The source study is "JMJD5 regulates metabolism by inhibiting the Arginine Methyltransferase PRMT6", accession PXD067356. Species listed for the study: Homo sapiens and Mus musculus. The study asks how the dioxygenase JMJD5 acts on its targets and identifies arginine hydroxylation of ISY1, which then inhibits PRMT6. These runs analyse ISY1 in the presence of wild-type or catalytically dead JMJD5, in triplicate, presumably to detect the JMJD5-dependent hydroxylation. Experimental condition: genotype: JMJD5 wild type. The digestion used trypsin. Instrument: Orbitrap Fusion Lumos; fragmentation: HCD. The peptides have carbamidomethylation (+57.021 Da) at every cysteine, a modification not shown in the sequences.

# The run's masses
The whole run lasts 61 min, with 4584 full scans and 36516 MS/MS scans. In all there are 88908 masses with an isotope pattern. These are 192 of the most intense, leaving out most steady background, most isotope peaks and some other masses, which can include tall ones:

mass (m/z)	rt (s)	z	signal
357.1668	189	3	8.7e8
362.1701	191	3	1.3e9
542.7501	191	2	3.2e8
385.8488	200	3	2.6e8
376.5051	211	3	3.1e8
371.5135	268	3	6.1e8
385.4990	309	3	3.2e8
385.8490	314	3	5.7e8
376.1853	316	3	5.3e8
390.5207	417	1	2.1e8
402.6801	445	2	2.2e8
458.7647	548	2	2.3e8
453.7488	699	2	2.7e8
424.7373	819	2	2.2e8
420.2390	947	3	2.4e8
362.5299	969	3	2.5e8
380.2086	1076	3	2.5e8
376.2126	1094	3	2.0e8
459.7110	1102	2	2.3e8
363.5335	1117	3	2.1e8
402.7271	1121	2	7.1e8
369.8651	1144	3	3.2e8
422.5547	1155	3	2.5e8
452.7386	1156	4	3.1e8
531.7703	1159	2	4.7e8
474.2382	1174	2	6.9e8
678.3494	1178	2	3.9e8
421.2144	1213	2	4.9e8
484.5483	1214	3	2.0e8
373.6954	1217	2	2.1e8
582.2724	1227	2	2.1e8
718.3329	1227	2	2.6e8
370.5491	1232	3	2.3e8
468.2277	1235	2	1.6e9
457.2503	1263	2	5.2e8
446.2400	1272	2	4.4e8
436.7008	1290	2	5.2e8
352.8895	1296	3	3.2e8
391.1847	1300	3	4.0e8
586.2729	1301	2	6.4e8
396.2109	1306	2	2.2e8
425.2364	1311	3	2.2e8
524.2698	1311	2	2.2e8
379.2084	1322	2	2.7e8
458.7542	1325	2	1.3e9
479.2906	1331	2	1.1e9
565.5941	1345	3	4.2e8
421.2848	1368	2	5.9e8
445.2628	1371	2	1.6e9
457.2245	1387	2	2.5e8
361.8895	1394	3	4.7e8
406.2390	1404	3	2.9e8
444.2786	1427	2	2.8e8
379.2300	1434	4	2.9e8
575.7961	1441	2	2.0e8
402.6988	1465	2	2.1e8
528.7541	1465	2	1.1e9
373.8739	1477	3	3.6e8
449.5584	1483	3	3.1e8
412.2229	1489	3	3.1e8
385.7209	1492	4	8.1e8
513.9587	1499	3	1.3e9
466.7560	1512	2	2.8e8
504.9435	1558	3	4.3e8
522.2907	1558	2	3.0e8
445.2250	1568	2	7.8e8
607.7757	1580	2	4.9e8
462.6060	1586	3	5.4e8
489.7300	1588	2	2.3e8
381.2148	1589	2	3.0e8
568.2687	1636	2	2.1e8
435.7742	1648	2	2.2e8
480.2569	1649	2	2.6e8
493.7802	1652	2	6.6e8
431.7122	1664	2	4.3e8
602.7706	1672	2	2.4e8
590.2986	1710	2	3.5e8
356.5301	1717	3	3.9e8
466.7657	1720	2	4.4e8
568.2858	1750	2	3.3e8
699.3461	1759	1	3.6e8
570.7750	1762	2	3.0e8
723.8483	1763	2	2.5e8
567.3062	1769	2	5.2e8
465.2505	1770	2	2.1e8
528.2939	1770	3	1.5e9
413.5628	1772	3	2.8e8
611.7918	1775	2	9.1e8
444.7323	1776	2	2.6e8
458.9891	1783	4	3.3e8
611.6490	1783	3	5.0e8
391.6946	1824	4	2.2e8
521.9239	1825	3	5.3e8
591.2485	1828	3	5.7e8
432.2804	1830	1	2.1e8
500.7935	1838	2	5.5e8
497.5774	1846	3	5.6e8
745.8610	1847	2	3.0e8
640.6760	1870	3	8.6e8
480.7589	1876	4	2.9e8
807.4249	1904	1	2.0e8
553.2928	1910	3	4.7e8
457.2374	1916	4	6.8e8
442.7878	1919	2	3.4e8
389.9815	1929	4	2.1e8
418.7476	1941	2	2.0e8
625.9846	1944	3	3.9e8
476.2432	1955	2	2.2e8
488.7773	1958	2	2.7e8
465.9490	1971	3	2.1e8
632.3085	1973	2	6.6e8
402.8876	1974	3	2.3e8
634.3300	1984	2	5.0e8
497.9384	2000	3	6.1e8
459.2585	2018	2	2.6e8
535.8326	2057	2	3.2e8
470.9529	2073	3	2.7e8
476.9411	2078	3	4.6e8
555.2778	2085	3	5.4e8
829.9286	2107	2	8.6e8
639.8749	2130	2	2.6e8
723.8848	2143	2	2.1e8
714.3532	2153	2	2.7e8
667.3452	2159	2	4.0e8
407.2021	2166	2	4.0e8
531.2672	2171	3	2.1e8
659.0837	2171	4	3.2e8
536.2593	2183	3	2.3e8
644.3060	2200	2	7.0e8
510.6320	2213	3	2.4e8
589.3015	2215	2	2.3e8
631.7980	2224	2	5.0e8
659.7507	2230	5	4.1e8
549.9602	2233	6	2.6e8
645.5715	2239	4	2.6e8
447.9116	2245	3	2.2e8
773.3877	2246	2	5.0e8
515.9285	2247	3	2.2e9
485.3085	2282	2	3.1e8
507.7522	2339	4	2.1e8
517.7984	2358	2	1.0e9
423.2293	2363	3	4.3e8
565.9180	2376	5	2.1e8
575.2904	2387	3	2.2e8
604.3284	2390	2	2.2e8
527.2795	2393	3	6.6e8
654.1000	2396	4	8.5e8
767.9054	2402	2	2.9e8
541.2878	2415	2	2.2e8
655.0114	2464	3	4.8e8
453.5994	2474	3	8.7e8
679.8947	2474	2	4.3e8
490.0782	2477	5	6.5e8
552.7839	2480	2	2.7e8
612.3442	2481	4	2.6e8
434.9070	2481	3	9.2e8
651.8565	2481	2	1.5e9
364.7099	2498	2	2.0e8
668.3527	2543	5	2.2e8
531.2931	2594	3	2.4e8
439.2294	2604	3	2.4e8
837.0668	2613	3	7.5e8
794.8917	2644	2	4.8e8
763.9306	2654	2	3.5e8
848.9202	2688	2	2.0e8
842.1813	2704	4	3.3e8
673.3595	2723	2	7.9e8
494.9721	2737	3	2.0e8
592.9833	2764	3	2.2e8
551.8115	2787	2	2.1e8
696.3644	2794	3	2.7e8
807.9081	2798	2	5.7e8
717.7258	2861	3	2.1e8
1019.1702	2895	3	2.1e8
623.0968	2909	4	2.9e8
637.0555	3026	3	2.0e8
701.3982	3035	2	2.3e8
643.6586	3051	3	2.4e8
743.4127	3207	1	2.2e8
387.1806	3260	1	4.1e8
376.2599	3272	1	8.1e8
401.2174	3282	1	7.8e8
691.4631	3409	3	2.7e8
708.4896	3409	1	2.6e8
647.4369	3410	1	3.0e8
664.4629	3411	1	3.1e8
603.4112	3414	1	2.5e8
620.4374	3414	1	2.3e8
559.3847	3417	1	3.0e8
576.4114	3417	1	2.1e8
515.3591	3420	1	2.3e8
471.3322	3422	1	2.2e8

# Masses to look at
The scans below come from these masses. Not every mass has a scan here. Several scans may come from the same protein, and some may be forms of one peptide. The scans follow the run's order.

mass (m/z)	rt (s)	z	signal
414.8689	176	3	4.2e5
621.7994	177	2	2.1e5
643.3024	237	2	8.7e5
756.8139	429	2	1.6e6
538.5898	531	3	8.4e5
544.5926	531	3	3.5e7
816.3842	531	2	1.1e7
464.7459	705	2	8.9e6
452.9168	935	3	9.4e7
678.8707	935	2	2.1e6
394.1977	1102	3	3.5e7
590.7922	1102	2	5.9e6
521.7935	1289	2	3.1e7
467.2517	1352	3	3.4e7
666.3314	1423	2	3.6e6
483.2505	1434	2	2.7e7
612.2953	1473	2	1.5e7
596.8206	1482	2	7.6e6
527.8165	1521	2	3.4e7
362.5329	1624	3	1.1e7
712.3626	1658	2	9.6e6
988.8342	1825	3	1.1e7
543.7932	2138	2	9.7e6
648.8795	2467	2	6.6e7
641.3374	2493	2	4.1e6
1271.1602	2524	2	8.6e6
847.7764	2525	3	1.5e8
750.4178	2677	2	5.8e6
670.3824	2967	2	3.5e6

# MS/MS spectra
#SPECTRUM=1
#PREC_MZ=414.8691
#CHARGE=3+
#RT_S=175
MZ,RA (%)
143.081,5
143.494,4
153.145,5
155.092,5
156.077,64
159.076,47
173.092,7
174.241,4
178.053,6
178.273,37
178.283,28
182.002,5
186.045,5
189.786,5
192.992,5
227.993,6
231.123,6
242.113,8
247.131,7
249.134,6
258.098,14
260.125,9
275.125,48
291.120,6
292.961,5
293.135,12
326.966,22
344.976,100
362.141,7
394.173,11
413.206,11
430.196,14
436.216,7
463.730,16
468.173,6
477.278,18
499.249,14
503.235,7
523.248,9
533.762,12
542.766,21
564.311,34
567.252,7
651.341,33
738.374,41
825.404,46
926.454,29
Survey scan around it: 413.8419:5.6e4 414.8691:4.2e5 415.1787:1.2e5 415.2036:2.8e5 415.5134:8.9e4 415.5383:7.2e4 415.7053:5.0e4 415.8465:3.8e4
Peptide call: SASATSSSSSSRK (confident, 99%)
Protein: Cyclin-dependent kinase 13 (CDK13, Q14004)
Matched peaks:
159.076	b2
825.404	y8
738.374	y7
564.311	y5
651.341	y6
926.454	y9
542.766	y11++
477.278	y4
463.730	y9++
499.249	y10++
533.762	y11-H2O++
413.206	y8++
260.125	SAT internal
242.113	SAT-H2O internal

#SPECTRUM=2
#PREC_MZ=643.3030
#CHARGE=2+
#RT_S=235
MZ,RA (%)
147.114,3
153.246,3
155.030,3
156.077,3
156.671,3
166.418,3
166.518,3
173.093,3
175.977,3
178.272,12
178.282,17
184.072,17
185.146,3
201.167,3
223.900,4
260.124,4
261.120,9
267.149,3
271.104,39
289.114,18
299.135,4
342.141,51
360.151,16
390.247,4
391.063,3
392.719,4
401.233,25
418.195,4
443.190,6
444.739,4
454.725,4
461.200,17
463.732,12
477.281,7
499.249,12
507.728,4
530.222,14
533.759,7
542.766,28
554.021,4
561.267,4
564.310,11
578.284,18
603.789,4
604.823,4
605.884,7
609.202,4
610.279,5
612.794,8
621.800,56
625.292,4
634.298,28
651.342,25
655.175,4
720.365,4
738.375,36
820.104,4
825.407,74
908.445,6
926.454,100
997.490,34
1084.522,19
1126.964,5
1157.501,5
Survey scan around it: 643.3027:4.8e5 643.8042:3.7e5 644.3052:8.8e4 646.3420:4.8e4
Against scan 1, the neutral mass is about 43.01 Da heavier. The peaks in common include scan 1's y5, y6, y7, y8, y9, y9++, y10++ and y11++.
Peptide call: (carb)-SASATSSSSSSRK (probable, 90%)
Protein: Cyclin-dependent kinase 13 (CDK13, Q14004)
Matched peaks:
926.454	y9
825.407	y8
342.141	b4-H2O
271.104	b3-H2O
738.375	y7
997.490	y10
542.766	y11++
634.298	precursor-H2O++
651.342	y6
1084.522	y11
289.114	b3
578.284	y12++
184.072	b2-H2O
461.200	b5
360.151	b4
530.222	b6-H2O
499.249	y10++
463.732	y9++
564.310	y5
261.120	a3
533.759	y11-H2O++
477.281	y4
443.190	b5-H2O
908.445	y9-H2O
720.365	y7-H2O
260.124	SAT internal
454.725	y9-H2O++
390.247	y3
147.114	y1
173.093	AT internal

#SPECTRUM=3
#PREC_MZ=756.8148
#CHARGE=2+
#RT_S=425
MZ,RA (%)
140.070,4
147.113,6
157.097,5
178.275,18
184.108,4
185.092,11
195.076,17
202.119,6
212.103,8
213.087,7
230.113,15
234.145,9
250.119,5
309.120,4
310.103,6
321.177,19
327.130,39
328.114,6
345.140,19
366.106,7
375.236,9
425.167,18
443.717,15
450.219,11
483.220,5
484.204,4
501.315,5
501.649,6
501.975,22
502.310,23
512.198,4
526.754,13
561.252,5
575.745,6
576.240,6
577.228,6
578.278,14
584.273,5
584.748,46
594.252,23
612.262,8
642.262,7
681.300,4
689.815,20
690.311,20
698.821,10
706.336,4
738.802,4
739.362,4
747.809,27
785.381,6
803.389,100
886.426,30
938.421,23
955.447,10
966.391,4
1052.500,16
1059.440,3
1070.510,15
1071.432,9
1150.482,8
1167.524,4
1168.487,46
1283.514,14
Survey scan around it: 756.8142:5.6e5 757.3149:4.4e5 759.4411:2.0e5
Peptide call: QTDPST(ph)PQQESSK (confident, 99%)
Protein: Cyclin-dependent kinase 13 (CDK13, Q14004)
Matched peaks:
803.389	y7
1168.487	y10
584.748	y10++
327.130	b3-H2O
886.426	y8-H3PO4
747.809	precursor-H2O++
345.140	b3
321.177	y3
425.167	b4-NH3
1070.510	y10-H3PO4
443.717	y8-H3PO4++
230.113	b2
1283.514	y11
578.278	y5
185.092	PS internal
450.219	y4
234.145	y2
1071.432	y9
212.103	b2-H2O
1150.482	y10-H2O
612.262	b6-H3PO4
366.106	PST(ph) internal
642.262	y11++
213.087	b2-NH3
576.240	y10-NH3++
202.119	a2
328.114	b3-NH3
147.113	y1
575.745	y10-H2O++
785.381	y7-H2O
483.220	PQQE internal
157.097	PS-CO internal
561.252	y5-NH3
706.336	y6
512.198	b5-NH3
966.391	y8-H2O

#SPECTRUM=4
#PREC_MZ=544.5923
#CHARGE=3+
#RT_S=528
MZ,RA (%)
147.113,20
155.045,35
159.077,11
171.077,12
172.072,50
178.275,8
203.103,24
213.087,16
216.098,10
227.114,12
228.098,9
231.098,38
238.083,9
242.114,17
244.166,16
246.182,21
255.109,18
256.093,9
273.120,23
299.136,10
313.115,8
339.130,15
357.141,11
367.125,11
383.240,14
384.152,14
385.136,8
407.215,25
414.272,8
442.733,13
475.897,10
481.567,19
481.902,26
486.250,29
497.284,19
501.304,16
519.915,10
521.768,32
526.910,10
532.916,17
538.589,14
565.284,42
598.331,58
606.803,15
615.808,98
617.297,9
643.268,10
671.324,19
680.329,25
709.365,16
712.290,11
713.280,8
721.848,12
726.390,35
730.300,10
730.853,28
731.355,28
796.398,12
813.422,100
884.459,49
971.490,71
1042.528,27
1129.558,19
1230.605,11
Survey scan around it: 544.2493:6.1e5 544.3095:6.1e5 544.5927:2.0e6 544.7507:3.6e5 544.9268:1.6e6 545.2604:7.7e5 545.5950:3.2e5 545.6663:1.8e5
Peptide call: GNTETSASASQTNHVK (confident, 99%)
Protein: Cyclin-dependent kinase 13 (CDK13, Q14004)
Matched peaks:
813.422	y7
615.808	y12++
971.490	y9
598.331	y5
172.072	b2
884.459	y8
565.284	y11++
231.098	TE internal
155.045	b2-NH3
726.390	y6
521.768	y10++
486.250	y9++
731.355	y14++ iso1
730.853	y14++
1042.528	y10
407.215	y7++
680.329	y13++
203.103	TE-CO internal
273.120	b3
246.182	y2
147.113	y1
497.284	y4
1129.558	y11
671.324	y13-H2O++
255.109	b3-H2O
213.087	TE-H2O internal
709.365	y6-NH3
606.803	y12-H2O++
383.240	y3
384.152	b4-H2O
538.589	precursor-H2O+++
442.733	y8++
721.848	y14-H2O++
796.398	y7-NH3
1230.605	y12
159.077	SA internal
216.098	NT internal
730.300	b8-H2O
643.268	b7-H2O
256.093	b3-NH3
385.136	b4-NH3

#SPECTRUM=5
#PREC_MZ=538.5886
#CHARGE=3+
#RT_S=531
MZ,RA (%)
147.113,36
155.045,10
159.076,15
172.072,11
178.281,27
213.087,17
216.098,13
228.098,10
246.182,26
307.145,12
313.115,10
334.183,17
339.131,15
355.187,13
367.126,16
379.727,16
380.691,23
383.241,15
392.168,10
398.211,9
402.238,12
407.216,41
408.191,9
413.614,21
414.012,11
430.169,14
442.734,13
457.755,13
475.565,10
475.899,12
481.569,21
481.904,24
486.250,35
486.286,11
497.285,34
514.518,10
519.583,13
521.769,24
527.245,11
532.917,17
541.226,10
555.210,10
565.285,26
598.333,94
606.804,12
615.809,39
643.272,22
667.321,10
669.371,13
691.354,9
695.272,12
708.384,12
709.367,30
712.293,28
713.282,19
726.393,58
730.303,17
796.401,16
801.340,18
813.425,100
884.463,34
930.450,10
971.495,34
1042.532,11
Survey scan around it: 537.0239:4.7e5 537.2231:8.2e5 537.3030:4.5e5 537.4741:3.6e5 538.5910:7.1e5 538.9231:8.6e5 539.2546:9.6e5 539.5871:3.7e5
Peptide call: GNT(-h2o)ETSASASQTNHVK (possible, 40%); GNTE(-h2o)TSASASQTNHVK (unlikely, 35%); GNTET(-h2o)SASASQTNHVK (unlikely, 10%)
Protein: Cyclin-dependent kinase 13 (CDK13, Q14004)
Matched peaks for the leading candidate:
813.425	y7
598.333	y5
726.393	y6
407.216	y7++
615.809	y12++
147.113	y1
486.250	y9++
884.463	y8
971.495	y9
497.285	y4
709.367	y6-NH3
712.293	b8-H2O
565.285	y11++
246.182	y2
481.904	y14+++ iso1
521.769	y10++
643.272	b7
481.569	y14+++
713.282	b8-NH3
801.340	b9
213.087	T(-h2o)E internal
532.917	precursor-NH3+++
730.303	b8
796.401	y7-NH3
367.126	b4-NH3
383.241	y3
159.076	SA internal
442.734	y8++
216.098	SQ internal
355.187	y6-NH3++
519.583	y15+++
606.804	y12-H2O++
708.384	y6-H2O
1042.532	y10
172.072	b2
155.045	b2-NH3
555.210	b6-NH3
398.211	y7-H2O++

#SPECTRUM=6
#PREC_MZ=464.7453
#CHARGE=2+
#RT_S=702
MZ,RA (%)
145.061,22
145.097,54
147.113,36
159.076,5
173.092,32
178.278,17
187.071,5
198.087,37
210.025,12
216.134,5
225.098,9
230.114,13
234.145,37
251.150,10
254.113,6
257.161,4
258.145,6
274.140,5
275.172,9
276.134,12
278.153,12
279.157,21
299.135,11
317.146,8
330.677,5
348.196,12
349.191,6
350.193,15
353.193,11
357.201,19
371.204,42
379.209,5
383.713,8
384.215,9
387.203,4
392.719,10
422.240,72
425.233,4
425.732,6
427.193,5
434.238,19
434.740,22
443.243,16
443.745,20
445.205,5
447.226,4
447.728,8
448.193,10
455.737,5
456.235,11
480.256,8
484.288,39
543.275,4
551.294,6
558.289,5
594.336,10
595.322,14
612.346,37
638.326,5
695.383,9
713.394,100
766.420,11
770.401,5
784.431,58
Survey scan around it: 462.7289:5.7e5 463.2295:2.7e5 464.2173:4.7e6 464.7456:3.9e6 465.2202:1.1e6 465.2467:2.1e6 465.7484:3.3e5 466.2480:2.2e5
Peptide call: (carb)-TATQLHSK (probable, 90%)
Protein: Cyclin-dependent kinase 13 (CDK13, Q14004)
Matched peaks:
713.394	y6
784.431	y7
145.097	AT-CO internal
371.204	y3
484.288	y4
198.087	b2-H2O
234.145	y2
612.346	y5
147.113	y1
173.092	AT internal
145.061	b1
357.201	y6++
595.322	y5-NH3
230.114	TQ internal
348.196	y6-H2O++
766.420	y7-H2O
456.235	precursor-NH3++
299.135	b3-H2O
353.193	y3-H2O
594.336	y5-H2O
251.150	LH internal
392.719	y7++
225.098	HS internal
695.383	y6-H2O
480.256	TQLH internal
383.713	y7-H2O++
317.146	b3
379.209	QLH internal
427.193	b4-H2O
216.134	y2-H2O
445.205	b4
455.737	precursor-H2O++
558.289	b5

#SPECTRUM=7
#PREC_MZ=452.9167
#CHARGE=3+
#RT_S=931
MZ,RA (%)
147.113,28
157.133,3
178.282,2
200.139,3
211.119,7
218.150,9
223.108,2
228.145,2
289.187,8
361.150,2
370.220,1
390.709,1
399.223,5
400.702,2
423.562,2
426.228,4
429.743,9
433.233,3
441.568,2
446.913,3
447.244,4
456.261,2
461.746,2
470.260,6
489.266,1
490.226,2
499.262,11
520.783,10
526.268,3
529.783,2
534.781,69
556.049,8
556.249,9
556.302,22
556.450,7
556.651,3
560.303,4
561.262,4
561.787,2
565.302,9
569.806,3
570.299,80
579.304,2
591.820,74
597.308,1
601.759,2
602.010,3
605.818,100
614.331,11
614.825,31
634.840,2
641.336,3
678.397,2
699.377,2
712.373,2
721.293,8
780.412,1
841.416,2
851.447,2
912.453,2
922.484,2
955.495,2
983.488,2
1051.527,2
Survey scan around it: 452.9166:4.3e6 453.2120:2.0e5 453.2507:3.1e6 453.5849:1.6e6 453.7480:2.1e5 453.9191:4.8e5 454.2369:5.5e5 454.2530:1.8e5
Peptide call: ARAAEAARAAEAAK (confident, 99%)
Protein: Cyclin-dependent kinase 13 (CDK13, Q14004)
Matched peaks:
605.818	b13++
570.299	b6
534.781	b11++
147.113	y1
556.302	y12-H2O++
499.262	b5
520.783	y11-H2O++
565.302	y12++
429.743	y9++
218.150	y2
289.187	y3
211.119	b2-NH3
470.260	b10++
399.223	b8++
560.303	y6
447.244	precursor-NH3+++
426.228	b9-NH3++
641.336	b7
200.139	y2-H2O
526.268	b11-NH3++
446.913	precursor-H2O+++
561.787	b12-NH3++
699.377	y7-NH3
529.783	y11++
228.145	b2
851.447	b9-NH3
461.746	b10-NH3++
634.840	y13-NH3++
1051.527	b11-NH3
922.484	b10-NH3
489.266	y5
597.308	b13-NH3++
370.220	b4
390.709	b8-NH3++
780.412	b8-NH3

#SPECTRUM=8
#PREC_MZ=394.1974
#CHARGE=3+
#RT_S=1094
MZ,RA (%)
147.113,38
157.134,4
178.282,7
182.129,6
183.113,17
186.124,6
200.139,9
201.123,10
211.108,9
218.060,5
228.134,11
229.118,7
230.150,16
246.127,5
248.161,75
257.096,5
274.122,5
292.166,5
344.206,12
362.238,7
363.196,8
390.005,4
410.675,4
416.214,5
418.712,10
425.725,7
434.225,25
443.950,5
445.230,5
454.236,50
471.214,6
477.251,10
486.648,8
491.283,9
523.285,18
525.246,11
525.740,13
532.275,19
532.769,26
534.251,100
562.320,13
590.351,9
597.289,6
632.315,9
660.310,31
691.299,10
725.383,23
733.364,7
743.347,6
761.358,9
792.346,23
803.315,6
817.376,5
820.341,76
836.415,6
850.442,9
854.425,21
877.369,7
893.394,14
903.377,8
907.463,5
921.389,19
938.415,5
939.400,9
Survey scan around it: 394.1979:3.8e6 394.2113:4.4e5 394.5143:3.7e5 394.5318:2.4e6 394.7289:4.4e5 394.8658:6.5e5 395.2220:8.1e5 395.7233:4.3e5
Peptide call: ICGPRYGETK (confident, 99%)
Protein: Cyclin-dependent kinase 13 (CDK13, Q14004)
Matched peaks:
534.251	y9++
248.161	y2
454.236	y8++
147.113	y1
434.225	y4
230.150	y2-H2O
525.740	y9-NH3++
525.246	y9-H2O++
850.442	y7
425.725	y7++
471.214	CGPR internal
597.289	y5
907.463	y8
218.060	CG internal
246.127	a2
274.122	b2
416.214	y4-H2O
445.230	y8-H2O++

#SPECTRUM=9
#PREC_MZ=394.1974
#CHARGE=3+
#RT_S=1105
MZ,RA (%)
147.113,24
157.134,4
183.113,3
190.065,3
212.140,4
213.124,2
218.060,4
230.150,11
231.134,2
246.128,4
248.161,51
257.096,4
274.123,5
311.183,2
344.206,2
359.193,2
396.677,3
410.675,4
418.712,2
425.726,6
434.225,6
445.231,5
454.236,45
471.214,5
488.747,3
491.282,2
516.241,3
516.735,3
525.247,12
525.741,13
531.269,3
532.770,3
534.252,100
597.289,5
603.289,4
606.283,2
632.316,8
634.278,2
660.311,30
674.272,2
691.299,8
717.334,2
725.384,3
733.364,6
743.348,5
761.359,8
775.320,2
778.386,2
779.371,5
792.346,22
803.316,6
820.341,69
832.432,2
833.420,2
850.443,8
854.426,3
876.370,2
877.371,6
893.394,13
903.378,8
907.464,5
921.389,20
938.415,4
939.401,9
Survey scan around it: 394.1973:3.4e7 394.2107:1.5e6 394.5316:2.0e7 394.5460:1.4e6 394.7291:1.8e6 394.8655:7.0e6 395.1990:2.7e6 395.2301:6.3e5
The same precursor as scan 8 and at about the same time. Shared peaks include scan 8's y2, y4, y5, y7, y7++, y8, y8++ and y9++.
Peptide call: ICGPRYGETK (confident, 99%)
Protein: Cyclin-dependent kinase 13 (CDK13, Q14004)
Matched peaks:
534.252	y9++
248.161	y2
454.236	y8++
147.113	y1
525.741	y9-NH3++
525.247	y9-H2O++
230.150	y2-H2O
850.443	y7
425.726	y7++
434.225	y4
907.464	y8
597.289	y5
445.231	y8-H2O++
471.214	CGPR internal
274.123	b2
218.060	CG internal
246.128	a2
603.289	PRYGE internal
190.065	CG-CO internal
311.183	GPR internal
359.193	y3-H2O
832.432	y7-H2O
231.134	y2-NH3
833.420	y7-NH3

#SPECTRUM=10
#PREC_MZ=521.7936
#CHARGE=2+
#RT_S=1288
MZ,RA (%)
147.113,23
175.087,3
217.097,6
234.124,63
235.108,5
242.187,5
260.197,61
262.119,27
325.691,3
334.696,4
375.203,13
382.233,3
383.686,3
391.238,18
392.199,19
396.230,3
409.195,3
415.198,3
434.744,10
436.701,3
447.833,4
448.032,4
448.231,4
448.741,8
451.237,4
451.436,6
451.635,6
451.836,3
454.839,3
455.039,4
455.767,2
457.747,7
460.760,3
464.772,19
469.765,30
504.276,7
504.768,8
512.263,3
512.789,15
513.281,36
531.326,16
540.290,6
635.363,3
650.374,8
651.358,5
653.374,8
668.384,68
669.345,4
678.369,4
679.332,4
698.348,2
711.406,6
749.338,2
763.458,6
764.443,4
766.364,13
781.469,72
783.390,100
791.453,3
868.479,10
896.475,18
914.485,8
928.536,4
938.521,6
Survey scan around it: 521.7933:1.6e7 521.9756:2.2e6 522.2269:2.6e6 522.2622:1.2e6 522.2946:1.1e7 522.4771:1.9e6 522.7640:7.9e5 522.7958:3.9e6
Peptide call: NFLHRDIK (likely, 70%); NFIHRDIK (unlikely, 25%)
Protein: Cyclin-dependent kinase 13 (CDK13, Q14004) (or a close relative)
Matched peaks for the leading candidate:
783.390	b6
781.469	y6
668.384	y5
234.124	a2
260.197	y2
513.281	precursor-NH3++
262.119	b2
147.113	y1
392.199	b6++
464.772	y7++
896.475	b7
391.238	y6++
531.326	y4
512.789	precursor-H2O++
375.203	b3
766.364	b6-NH3
868.479	a7
650.374	y5-H2O
448.741	b7++
763.458	y6-H2O
242.187	y2-H2O
651.358	y5-NH3
764.443	y6-NH3
334.696	y5++
928.536	y7
383.686	b6-NH3++
409.195	HRD internal
512.263	b4
382.233	y6-H2O++
325.691	y5-H2O++
455.767	y7-H2O++

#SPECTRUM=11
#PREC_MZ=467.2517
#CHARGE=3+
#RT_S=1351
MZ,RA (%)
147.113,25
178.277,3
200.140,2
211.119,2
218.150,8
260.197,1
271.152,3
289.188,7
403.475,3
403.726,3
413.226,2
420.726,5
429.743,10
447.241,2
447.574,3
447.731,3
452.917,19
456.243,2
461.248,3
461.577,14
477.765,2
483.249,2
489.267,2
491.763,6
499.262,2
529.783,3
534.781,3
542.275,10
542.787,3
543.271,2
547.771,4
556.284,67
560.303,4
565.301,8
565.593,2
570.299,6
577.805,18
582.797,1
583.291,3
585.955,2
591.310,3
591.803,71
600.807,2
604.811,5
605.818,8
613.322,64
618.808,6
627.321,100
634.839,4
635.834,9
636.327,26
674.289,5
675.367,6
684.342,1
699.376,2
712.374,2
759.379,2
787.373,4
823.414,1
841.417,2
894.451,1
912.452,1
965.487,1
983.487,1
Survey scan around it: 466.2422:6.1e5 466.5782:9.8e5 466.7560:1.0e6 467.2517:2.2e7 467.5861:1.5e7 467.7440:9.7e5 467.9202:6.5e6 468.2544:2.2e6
Compared with scan 7, the neutral mass is about 43.01 Da heavier. Recurring here: that scan's y1, y2, y3, y5, y6, y9++, y11++ and y12++. Moved by the same mass, divided by the ion's charge: scan 7's b2 to 271.152, b4 to 413.226, b7 to 684.342, b8++ to 420.726, b10++ to 491.763.
Peptide call: (carb)-ARAAEAARAAEAAK (possible, 55%); other (possible, 45%)
Protein: Cyclin-dependent kinase 13 (CDK13, Q14004), if the peptide is right
Matched peaks:
627.321	b13++
591.803	b12++
556.284	b11++
147.113	y1
461.577	precursor-NH3+++
429.743	y9++
218.150	y2
565.301	y12++
289.188	y3
491.763	b10++
618.808	b13-NH3++
420.726	b8++
547.771	b11-NH3++
634.839	y13-NH3++
560.303	y6
529.783	y11++
583.291	b12-NH3++
447.731	b9-NH3++
461.248	precursor-H2O+++
271.152	b2
447.241	b9-H2O++
200.140	y2-H2O
483.249	b10-NH3++
699.376	y7-NH3
413.226	b4
489.267	y5
456.243	b9++
894.451	b9-NH3
823.414	b8-NH3
684.342	b7
965.487	b10-NH3
582.797	b12-H2O++

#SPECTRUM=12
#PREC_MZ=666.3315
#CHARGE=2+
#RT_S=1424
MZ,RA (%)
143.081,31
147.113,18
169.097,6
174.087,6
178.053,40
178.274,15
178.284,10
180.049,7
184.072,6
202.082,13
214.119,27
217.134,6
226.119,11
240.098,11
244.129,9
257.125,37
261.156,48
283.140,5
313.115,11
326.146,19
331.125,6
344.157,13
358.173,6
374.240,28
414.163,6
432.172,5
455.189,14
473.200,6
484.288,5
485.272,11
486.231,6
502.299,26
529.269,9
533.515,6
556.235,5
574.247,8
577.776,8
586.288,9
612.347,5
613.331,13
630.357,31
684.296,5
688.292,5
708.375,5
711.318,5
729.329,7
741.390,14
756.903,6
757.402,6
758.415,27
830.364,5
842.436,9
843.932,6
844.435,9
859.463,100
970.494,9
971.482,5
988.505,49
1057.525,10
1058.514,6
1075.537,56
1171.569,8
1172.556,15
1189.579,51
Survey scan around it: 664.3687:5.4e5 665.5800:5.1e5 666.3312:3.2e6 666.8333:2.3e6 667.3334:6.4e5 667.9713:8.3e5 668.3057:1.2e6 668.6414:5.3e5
Peptide call: (carb)-VNSETQQQLNK (probable, 85%); other (unlikely, 15%)
Protein: Cyclin-dependent kinase 13 (CDK13, Q14004)
Matched peaks:
859.463	y7
1075.537	y9
1189.579	y10
988.505	y8
261.156	y2
257.125	b2
630.357	y5
143.081	b1
374.240	y3
758.415	y6
502.299	y4
326.146	b3-H2O
147.113	y1
1172.556	y10-NH3
455.189	b4-H2O
741.390	y6-NH3
344.157	b3
202.082	NS internal
613.331	y5-NH3
485.272	y4-NH3
240.098	b2-NH3
313.115	NSE-H2O internal
1057.525	y9-H2O
586.288	y10-H2O++
244.129	y2-NH3
529.269	y9-H2O++
970.494	y8-H2O
842.436	y7-NH3
574.247	b5
1171.569	y10-H2O
184.072	NS-H2O internal
358.173	TQQ internal
331.125	NSE internal
1058.514	y9-NH3
486.231	TQQQ internal
473.200	b4
174.087	NS-CO internal
830.364	b7
484.288	y4-H2O
684.296	b6-H2O
556.235	b5-H2O
432.172	NSET internal
971.482	y8-NH3

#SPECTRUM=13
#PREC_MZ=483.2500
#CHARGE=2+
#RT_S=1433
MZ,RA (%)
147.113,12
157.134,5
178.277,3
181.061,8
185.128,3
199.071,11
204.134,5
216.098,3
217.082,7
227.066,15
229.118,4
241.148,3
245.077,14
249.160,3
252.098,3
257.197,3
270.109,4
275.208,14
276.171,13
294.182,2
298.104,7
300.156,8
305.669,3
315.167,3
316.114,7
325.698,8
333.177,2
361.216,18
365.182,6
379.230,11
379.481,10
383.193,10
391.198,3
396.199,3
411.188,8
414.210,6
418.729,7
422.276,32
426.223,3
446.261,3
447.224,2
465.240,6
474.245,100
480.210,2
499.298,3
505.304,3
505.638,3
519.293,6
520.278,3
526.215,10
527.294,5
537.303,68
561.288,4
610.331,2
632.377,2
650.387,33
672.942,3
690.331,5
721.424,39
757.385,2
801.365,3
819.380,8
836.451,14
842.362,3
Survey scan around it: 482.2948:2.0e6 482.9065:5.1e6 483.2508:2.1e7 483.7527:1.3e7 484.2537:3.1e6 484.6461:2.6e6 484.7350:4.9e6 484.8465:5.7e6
Peptide call: EDALDFKK (confident, 99%)
Protein: Cyclin-dependent kinase 13 (CDK13, Q14004)
Matched peaks:
474.245	precursor-H2O++
537.303	y4
721.424	y6
650.387	y5
422.276	y3
361.216	y6++
227.066	b2-H2O
275.208	y2
836.451	y7
245.077	b2
276.171	FK internal
147.113	y1
526.215	b5-H2O
411.188	b4-H2O
325.698	y5++
300.156	DAL internal
316.114	b3
418.729	y7++
217.082	a2
298.104	b3-H2O
519.293	y4-H2O
157.134	AL-CO internal
229.118	LD internal
391.198	DFK internal
520.278	y4-NH3
257.197	y2-H2O
185.128	AL internal
447.224	ALDF internal
632.377	y5-H2O

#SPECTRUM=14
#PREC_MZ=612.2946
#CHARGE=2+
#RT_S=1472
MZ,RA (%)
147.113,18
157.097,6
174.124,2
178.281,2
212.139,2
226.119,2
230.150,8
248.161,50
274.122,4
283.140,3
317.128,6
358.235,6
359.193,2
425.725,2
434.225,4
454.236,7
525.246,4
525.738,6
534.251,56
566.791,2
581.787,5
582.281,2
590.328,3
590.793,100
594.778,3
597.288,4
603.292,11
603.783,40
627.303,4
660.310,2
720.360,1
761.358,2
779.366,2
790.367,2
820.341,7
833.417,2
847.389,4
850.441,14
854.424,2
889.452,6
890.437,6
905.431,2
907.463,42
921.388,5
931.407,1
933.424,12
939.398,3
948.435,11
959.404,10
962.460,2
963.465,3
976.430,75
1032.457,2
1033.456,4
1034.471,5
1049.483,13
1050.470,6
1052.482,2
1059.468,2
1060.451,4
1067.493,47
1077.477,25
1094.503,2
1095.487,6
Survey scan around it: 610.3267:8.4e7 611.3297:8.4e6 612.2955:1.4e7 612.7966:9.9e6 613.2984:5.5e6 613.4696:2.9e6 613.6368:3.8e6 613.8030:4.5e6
Relative to scan 8, this peptide measures about 43.00 Da heavier. The peaks in common include scan 8's y2, y4, y5, y7, y7++, y8, y8++ and y9++. Shifted by that mass: scan 8's b2 to 317.128.
Peptide call: (carb)-ICGPRYGETK (probable, 90%)
Protein: Cyclin-dependent kinase 13 (CDK13, Q14004)
Matched peaks:
976.430	b8
534.251	y9++
248.161	y2
1067.493	y9
907.463	y8
603.783	precursor-NH3++
1077.477	b9
147.113	y1
850.441	y7
1049.483	y9-H2O
948.435	a8
603.292	precursor-H2O++
959.404	b8-NH3
230.150	y2-H2O
454.236	y8++
317.128	b2
1050.470	y9-NH3
890.437	y8-NH3
525.738	y9-NH3++
157.097	b1
889.452	y8-H2O
525.246	y9-H2O++
1060.451	b9-NH3
434.225	y4
847.389	b7
597.288	y5
627.303	b5
790.367	b6
1059.468	b9-H2O
425.725	y7++
359.193	y3-H2O
833.417	y7-NH3

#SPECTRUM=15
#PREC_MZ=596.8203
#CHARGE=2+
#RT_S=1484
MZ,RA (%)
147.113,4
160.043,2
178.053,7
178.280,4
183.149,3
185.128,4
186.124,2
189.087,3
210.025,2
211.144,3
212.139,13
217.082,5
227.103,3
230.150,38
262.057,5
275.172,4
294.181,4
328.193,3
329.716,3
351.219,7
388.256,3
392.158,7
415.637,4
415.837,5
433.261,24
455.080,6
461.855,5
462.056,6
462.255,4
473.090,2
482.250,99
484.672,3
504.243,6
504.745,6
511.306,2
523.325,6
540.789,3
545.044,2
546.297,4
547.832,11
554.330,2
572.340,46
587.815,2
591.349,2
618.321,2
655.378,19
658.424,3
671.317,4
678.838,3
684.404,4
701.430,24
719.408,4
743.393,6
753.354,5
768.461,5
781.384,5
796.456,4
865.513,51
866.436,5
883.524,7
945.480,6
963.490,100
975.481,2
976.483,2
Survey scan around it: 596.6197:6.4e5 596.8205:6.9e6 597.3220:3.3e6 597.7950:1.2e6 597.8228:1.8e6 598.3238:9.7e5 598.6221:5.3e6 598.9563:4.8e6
Peptide call: TKPLT(ph)PSIGAK (confident, 99%)
Protein: Cyclin-dependent kinase 13 (CDK13, Q14004)
Matched peaks:
963.490	y9
482.250	y9++
865.513	y9-H3PO4
572.340	y6
230.150	b2
433.261	y9-H3PO4++
655.378	y7-H3PO4
212.139	b2-H2O
547.832	precursor-H3PO4++
392.158	PLT(ph) internal
523.325	b5-H3PO4
945.480	y9-H2O
866.436	y8
768.461	y8-H3PO4
753.354	y7
546.297	y10++
275.172	y3
147.113	y1
328.193	y7-H3PO4++
183.149	PL-CO internal
211.144	PL internal
388.256	y4
554.330	y6-H2O
587.815	precursor-H2O++

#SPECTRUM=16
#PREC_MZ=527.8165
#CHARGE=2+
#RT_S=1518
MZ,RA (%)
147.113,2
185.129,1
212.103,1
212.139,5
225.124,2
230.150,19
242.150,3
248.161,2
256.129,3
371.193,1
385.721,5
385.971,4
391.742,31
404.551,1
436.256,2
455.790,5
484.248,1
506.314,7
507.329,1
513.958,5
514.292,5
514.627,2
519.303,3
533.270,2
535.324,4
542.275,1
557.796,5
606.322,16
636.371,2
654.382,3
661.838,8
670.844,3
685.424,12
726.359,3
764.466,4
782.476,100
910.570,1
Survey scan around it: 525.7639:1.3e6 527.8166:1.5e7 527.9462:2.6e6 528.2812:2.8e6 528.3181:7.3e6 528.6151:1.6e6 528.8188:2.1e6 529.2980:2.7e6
Peptide call: (carb)-TKPPLQVTK (probable, 90%)
Protein: Cyclin-dependent kinase 13 (CDK13, Q14004)
Matched peaks:
782.476	y7
391.742	y7++
230.150	y2-H2O
685.424	y6
455.790	y8++
764.466	y7-H2O
535.324	PPLQV internal
242.150	LQ internal
256.129	b2-NH3
519.303	precursor-NH3++
248.161	y2
436.256	PPLQ internal
636.371	PPLQVT internal
147.113	y1
910.570	y8

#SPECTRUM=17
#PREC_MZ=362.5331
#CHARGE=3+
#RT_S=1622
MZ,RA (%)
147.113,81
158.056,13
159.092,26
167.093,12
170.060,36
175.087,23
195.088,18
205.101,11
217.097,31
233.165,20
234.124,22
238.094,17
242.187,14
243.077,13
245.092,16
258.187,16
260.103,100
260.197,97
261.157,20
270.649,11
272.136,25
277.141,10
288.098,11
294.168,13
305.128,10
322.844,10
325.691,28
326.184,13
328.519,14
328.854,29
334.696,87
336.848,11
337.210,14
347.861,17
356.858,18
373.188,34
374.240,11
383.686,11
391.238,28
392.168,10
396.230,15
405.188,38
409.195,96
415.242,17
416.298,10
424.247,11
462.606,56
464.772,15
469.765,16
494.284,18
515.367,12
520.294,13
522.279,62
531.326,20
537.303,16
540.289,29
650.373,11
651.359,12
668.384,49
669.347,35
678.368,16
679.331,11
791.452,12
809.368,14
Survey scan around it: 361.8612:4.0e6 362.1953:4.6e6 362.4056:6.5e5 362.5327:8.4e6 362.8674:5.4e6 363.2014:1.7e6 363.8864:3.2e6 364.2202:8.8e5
Peptide call: (carb)-NFLHRDIK (likely, 75%); (carb)-NFIHRDIK (unlikely, 10%)
Protein: Cyclin-dependent kinase 13 (CDK13, Q14004) (or a close relative)
Matched peaks for the leading candidate:
260.197	y2
409.195	HRD internal
334.696	y5++
147.113	y1
522.279	LHRD internal
668.384	y5
405.188	b6-NH3++
391.238	y6++
325.691	y5-H2O++
531.326	y4
356.858	precursor-NH3+++
464.772	y7++
809.368	b6-NH3
242.187	y2-H2O
158.056	b1
326.184	y5-NH3++
651.359	y5-NH3
650.373	y5-H2O
288.098	b2-NH3
305.128	b2

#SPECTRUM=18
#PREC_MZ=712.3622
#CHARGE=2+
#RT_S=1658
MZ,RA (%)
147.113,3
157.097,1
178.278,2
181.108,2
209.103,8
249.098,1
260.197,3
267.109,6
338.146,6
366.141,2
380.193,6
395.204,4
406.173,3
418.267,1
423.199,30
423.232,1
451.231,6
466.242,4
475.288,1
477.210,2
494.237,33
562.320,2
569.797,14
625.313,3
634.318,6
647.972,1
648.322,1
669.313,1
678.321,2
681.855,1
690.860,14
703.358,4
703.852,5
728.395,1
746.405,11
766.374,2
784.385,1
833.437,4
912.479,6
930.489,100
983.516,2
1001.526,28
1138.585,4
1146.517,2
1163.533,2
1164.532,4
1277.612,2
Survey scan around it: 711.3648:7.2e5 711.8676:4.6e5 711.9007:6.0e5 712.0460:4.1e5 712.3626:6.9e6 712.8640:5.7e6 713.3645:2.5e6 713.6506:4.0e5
Peptide call: (carb)-IEHAPSPSSGGTLK (probable, 85%); other (unlikely, 15%)
Protein: Cyclin-dependent kinase 13 (CDK13, Q14004)
Matched peaks:
930.489	y10
494.237	b4
423.199	b3
1001.526	y11
569.797	y12++
746.405	y8
209.103	HA internal
912.479	y10-H2O
338.146	EHA internal
634.318	y13++
267.109	EH internal
703.852	precursor-NH3++
466.242	a4
395.204	a3
1138.585	y12
833.437	y9
1164.532	b12
703.358	precursor-H2O++
147.113	y1
625.313	y13-H2O++
260.197	y2
678.321	b6
1146.517	b12-H2O
1277.612	b13
181.108	HA-CO internal
562.320	y6
983.516	y11-H2O
249.098	EH-H2O internal
475.288	y5
157.097	b1
728.395	y8-H2O
418.267	y4

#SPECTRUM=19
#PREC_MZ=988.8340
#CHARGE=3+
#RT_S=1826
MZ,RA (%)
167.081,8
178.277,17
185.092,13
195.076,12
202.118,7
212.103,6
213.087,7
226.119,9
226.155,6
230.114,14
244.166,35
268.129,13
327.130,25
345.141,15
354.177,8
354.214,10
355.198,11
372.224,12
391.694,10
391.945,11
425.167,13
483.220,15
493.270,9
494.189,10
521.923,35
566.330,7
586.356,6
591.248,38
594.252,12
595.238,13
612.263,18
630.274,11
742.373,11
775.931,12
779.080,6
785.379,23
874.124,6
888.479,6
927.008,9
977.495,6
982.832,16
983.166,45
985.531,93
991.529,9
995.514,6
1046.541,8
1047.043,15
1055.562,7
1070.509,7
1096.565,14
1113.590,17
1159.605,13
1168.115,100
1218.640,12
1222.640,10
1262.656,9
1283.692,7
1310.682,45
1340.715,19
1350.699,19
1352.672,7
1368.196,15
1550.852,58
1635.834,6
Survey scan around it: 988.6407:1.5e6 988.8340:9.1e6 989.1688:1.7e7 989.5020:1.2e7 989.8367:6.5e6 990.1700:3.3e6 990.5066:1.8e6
Against scan 3, the neutral mass is about 1451.87 Da heavier. Shared peaks include that scan's b2 and b3. Shifted by that mass, divided by the ion's charge: that scan's y10++ to 1310.682 (y25++ here), y11++ to 1368.196 (y26++ here).
Peptide call: QTDPSTPQQESSKPLGGIQPSSQTIQPK (confident, 99%)
Protein: Cyclin-dependent kinase 13 (CDK13, Q14004)
Matched peaks:
1168.115	y22++
985.531	y9
1550.852	y15
983.166	precursor-NH3+++
1310.682	y25++
244.166	y2
327.130	b3-H2O
1340.715	y13
612.263	b6-H2O
1113.590	y10
982.832	precursor-H2O+++
345.141	b3
1047.043	y20-NH3++
483.220	PQQE internal
1368.196	y26++
230.114	b2
1096.565	y10-NH3
185.092	PS internal
1159.605	y22-NH3++
425.167	b4-NH3
372.224	y3
775.931	y15++
1218.640	y23++
630.274	b6
355.198	y3-NH3
354.214	y3-H2O
493.270	y9++
991.529	y19++
226.119	PQ internal
927.008	y18++
167.081	PS-H2O internal
354.177	PQQ internal
1055.562	y20++
202.118	a2
566.330	PLGGIQ internal
1283.692	y12
213.087	b2-NH3
874.124	y25+++
586.356	y5
212.103	b2-H2O
888.479	y8
226.155	y2-H2O

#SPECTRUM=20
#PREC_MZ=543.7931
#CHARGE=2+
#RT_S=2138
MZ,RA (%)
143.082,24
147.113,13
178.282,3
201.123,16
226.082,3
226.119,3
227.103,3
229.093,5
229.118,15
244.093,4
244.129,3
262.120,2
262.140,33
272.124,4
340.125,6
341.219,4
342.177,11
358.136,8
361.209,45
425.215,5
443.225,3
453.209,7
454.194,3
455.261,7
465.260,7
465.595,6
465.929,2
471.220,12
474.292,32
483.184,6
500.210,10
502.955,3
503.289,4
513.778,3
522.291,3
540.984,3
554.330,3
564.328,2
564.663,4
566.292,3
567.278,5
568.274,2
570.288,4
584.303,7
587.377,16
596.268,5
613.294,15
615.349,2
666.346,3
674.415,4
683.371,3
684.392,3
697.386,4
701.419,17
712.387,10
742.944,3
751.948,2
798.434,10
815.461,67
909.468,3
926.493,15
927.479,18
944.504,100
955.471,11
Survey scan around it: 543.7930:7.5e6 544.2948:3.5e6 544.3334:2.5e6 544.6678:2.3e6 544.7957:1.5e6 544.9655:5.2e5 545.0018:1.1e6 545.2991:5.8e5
Peptide call: (carb)-VENNLIVDK (likely, 75%); other (unlikely, 25%)
Protein: Cyclin-dependent kinase 13 (CDK13, Q14004), if the peptide is right
Matched peaks:
944.504	y8
815.461	y7
361.209	y3
262.140	y2
474.292	y4
143.082	b1
927.479	y8-NH3
701.419	y6
587.377	y5
926.493	y8-H2O
613.294	b5
147.113	y1
471.220	ENNL internal
342.177	NNL internal
500.210	b4
798.434	y7-NH3
358.136	ENN internal
455.261	NNLI internal
340.125	ENN-H2O internal
483.184	b4-NH3
229.093	NN internal
596.268	b5-NH3
272.124	b2
244.093	EN internal
341.219	NLI internal
226.082	EN-H2O internal
684.392	y6-NH3
244.129	a2

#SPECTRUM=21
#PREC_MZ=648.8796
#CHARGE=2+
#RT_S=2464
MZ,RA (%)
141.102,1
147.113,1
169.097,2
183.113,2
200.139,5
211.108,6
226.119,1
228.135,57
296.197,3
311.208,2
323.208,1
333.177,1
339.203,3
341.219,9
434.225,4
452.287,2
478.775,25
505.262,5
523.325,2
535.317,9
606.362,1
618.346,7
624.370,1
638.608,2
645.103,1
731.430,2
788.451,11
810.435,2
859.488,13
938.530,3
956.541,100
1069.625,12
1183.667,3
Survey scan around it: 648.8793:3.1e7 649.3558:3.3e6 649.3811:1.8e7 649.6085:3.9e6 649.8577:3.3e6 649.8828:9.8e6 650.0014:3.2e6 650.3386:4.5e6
Peptide call: INLPAGILATGEK (confident, 99%)
Protein: Cyclin-dependent kinase 13 (CDK13, Q14004)
Matched peaks:
956.541	y10
228.135	b2
478.775	y10++
859.488	y9
1069.625	y11
788.451	y8
341.219	b3
535.317	y11++
618.346	y6
211.108	b2-NH3
505.262	y5
200.139	a2
434.225	y4
1183.667	y12
938.530	y10-H2O
339.203	LPAG internal
452.287	PAGIL internal
523.325	PAGILA internal
731.430	y7
169.097	PA internal
333.177	y3
141.102	PA-CO internal
226.119	PAG internal
323.208	b3-H2O
147.113	y1

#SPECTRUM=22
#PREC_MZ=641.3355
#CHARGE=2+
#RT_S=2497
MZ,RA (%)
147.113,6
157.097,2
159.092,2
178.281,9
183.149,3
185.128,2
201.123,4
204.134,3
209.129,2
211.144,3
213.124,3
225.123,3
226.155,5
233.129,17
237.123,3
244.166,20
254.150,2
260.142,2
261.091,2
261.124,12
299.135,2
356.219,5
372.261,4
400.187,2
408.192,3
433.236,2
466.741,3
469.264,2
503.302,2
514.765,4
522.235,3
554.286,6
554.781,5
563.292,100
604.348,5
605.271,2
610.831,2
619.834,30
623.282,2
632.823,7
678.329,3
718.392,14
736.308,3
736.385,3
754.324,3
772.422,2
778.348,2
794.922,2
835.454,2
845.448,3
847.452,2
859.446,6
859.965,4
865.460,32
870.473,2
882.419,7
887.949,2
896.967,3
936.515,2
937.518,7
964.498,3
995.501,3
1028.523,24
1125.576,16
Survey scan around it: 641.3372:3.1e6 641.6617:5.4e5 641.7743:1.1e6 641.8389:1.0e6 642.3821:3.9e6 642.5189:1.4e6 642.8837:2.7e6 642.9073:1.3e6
Peptide call: (carb)-LPYFNTMKPK (probable, 85%); other (unlikely, 15%)
Protein: Cyclin-dependent kinase 13 (CDK13, Q14004) (or a close relative)
Matched peaks:
563.292	y9++
865.460	y7
1028.523	y8
244.166	y2
233.129	PY-CO internal
1125.576	y9
718.392	y6
261.124	PY internal
632.823	precursor-NH3++
147.113	y1
554.286	y9-H2O++
226.155	a2
604.348	y5
554.781	y9-NH3++
372.261	y3
514.765	y8++
408.192	PYF internal
754.324	PYFNTM internal
522.235	PYFN internal
678.329	b5
254.150	b2
503.302	y4
157.097	b1
433.236	y7++
847.452	y7-H2O
623.282	PYFNT internal
260.142	MK internal

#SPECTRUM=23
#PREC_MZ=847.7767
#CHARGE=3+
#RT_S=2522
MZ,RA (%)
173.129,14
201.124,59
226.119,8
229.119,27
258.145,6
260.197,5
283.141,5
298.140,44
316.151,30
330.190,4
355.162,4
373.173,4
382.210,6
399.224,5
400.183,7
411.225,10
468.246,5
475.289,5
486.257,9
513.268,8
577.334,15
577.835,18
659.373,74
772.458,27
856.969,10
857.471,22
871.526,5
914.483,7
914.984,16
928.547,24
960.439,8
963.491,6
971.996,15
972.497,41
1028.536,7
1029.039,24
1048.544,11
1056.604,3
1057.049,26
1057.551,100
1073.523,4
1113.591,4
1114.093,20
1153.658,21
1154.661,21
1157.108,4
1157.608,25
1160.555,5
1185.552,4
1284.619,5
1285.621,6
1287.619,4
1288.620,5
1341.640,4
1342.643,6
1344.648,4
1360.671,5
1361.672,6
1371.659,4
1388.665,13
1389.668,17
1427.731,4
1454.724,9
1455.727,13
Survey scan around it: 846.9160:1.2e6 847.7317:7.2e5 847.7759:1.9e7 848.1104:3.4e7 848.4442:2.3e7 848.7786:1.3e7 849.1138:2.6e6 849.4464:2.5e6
Peptide call: DLSLGLDDSRTNTPQGVLPSSQLK (confident, 99%)
Protein: Cyclin-dependent kinase 13 (CDK13, Q14004)
Matched peaks:
659.373	y6
201.124	a2
298.140	b3-H2O
316.151	b3
229.119	b2
772.458	y7
1057.049	y20++
928.547	y9
1154.661	y11 iso1
1153.658	y11
577.835	y11++ iso1
1389.668	b13 iso1
577.334	y11++
971.996	y18++
1388.665	b13
1048.544	y20-NH3++
856.969	y16++
411.225	b4-H2O
486.257	b5
226.119	PQ internal
513.268	PSSQL internal
1028.536	y19++
400.183	PSSQ internal
914.483	y17++
1361.672	a13 iso1
963.491	y18-NH3++
258.145	SLG internal
382.210	PQGV internal
475.289	y4
468.246	b5-H2O
399.224	LGLD internal
1360.671	a13
260.197	y2
283.141	PQG internal
871.526	y8
1288.620	b12 iso1
1287.619	b12
1113.591	y21++
1157.108	y22++
330.190	y6++
1056.604	y10

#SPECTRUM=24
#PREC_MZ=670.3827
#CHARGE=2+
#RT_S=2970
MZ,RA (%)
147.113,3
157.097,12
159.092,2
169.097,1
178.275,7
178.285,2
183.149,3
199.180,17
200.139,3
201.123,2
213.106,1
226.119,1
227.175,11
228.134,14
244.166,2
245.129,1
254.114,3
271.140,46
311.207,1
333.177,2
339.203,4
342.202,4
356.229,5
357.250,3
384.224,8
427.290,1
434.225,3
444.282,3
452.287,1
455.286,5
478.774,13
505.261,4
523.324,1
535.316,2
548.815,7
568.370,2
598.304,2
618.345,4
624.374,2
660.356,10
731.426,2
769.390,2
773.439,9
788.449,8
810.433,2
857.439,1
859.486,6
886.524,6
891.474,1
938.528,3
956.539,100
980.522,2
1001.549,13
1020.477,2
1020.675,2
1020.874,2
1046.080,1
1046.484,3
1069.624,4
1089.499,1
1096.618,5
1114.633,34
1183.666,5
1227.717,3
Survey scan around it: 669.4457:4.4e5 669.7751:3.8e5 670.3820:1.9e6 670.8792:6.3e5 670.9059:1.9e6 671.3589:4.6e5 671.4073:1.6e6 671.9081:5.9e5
Compared with scan 21, this peptide measures about 43.01 Da heavier. Recurring here: that scan's y7, y8, y9, y10, y10++, y11, y11++ and y12. Shifted by that mass: scan 21's b2 to 271.140, b3 to 384.224.
Peptide call: (carb)-INLPAGILATGEK (probable, 85%); other (unlikely, 15%)
Protein: Cyclin-dependent kinase 13 (CDK13, Q14004)
Matched peaks:
956.539	y10
271.140	b2
199.180	IL-CO internal
228.134	NL internal
478.774	y10++
157.097	b1
227.175	IL internal
788.449	y8
384.224	b3
859.486	y9
356.229	a3
1183.666	y12
339.203	LPAG internal
618.345	y6
1069.624	y11
505.261	y5
200.139	NL-CO internal
938.528	y10-H2O
147.113	y1
434.225	y4
254.114	b2-NH3
535.316	y11++
731.426	y7
333.177	y3
452.287	PAGIL internal
523.324	PAGILA internal
226.119	PAG internal
169.097	PA internal

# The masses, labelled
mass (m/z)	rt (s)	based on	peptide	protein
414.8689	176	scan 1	SASATSSSSSSRK	CDK13
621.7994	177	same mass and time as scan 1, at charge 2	SASATSSSSSSRK	CDK13
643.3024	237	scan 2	(carb)-SASATSSSSSSRK	CDK13
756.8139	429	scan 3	QTDPST(ph)PQQESSK	CDK13
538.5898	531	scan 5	GNT(-h2o)ETSASASQTNHVK (site uncertain)	CDK13
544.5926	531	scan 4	GNTETSASASQTNHVK	CDK13
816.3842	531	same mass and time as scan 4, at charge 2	GNTETSASASQTNHVK	CDK13
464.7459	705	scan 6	(carb)-TATQLHSK	CDK13
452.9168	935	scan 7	ARAAEAARAAEAAK	CDK13
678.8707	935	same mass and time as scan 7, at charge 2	ARAAEAARAAEAAK	CDK13
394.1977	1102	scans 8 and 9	ICGPRYGETK	CDK13
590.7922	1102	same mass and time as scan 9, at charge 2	ICGPRYGETK	CDK13
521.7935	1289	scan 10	NFLHRDIK (I or L uncertain)	CDK13 (or a close relative)
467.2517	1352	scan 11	(carb)-ARAAEAARAAEAAK (uncertain)	CDK13, if the peptide is right
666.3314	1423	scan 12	(carb)-VNSETQQQLNK	CDK13
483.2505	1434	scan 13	EDALDFKK	CDK13
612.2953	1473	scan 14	(carb)-ICGPRYGETK	CDK13
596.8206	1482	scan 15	TKPLT(ph)PSIGAK	CDK13
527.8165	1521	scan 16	(carb)-TKPPLQVTK	CDK13
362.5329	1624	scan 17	(carb)-NFLHRDIK (I or L uncertain)	CDK13 (or a close relative)
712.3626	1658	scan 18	(carb)-IEHAPSPSSGGTLK	CDK13
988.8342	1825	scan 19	QTDPSTPQQESSKPLGGIQPSSQTIQPK	CDK13
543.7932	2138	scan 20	(carb)-VENNLIVDK (uncertain)	CDK13, if the peptide is right
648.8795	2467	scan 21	INLPAGILATGEK	CDK13
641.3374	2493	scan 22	(carb)-LPYFNTMKPK	CDK13 (or a close relative)
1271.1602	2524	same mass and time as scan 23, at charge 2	DLSLGLDDSRTNTPQGVLPSSQLK	CDK13
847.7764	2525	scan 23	DLSLGLDDSRTNTPQGVLPSSQLK	CDK13
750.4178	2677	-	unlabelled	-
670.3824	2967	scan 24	(carb)-INLPAGILATGEK	CDK13

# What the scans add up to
- Scans 1, 2, 3, 4, 5, 6, 7, 8, 9, 10, 12, 13, 14, 15, 16, 17, 18, 19, 21, 22, 23 and 24: 16 peptides of Cyclin-dependent kinase 13 (CDK13, Q14004). These scans cover residues 260-272, 459-472, 498-513, 520-533, 539-547, 584-594, 670-677, 682-691, 775-782, 832-839, 944-953, 1046-1069 and 1118-1169 of its 1512 residues. 2 of the peptides could also come from a close relative. Scans 11 and 20 may belong here too.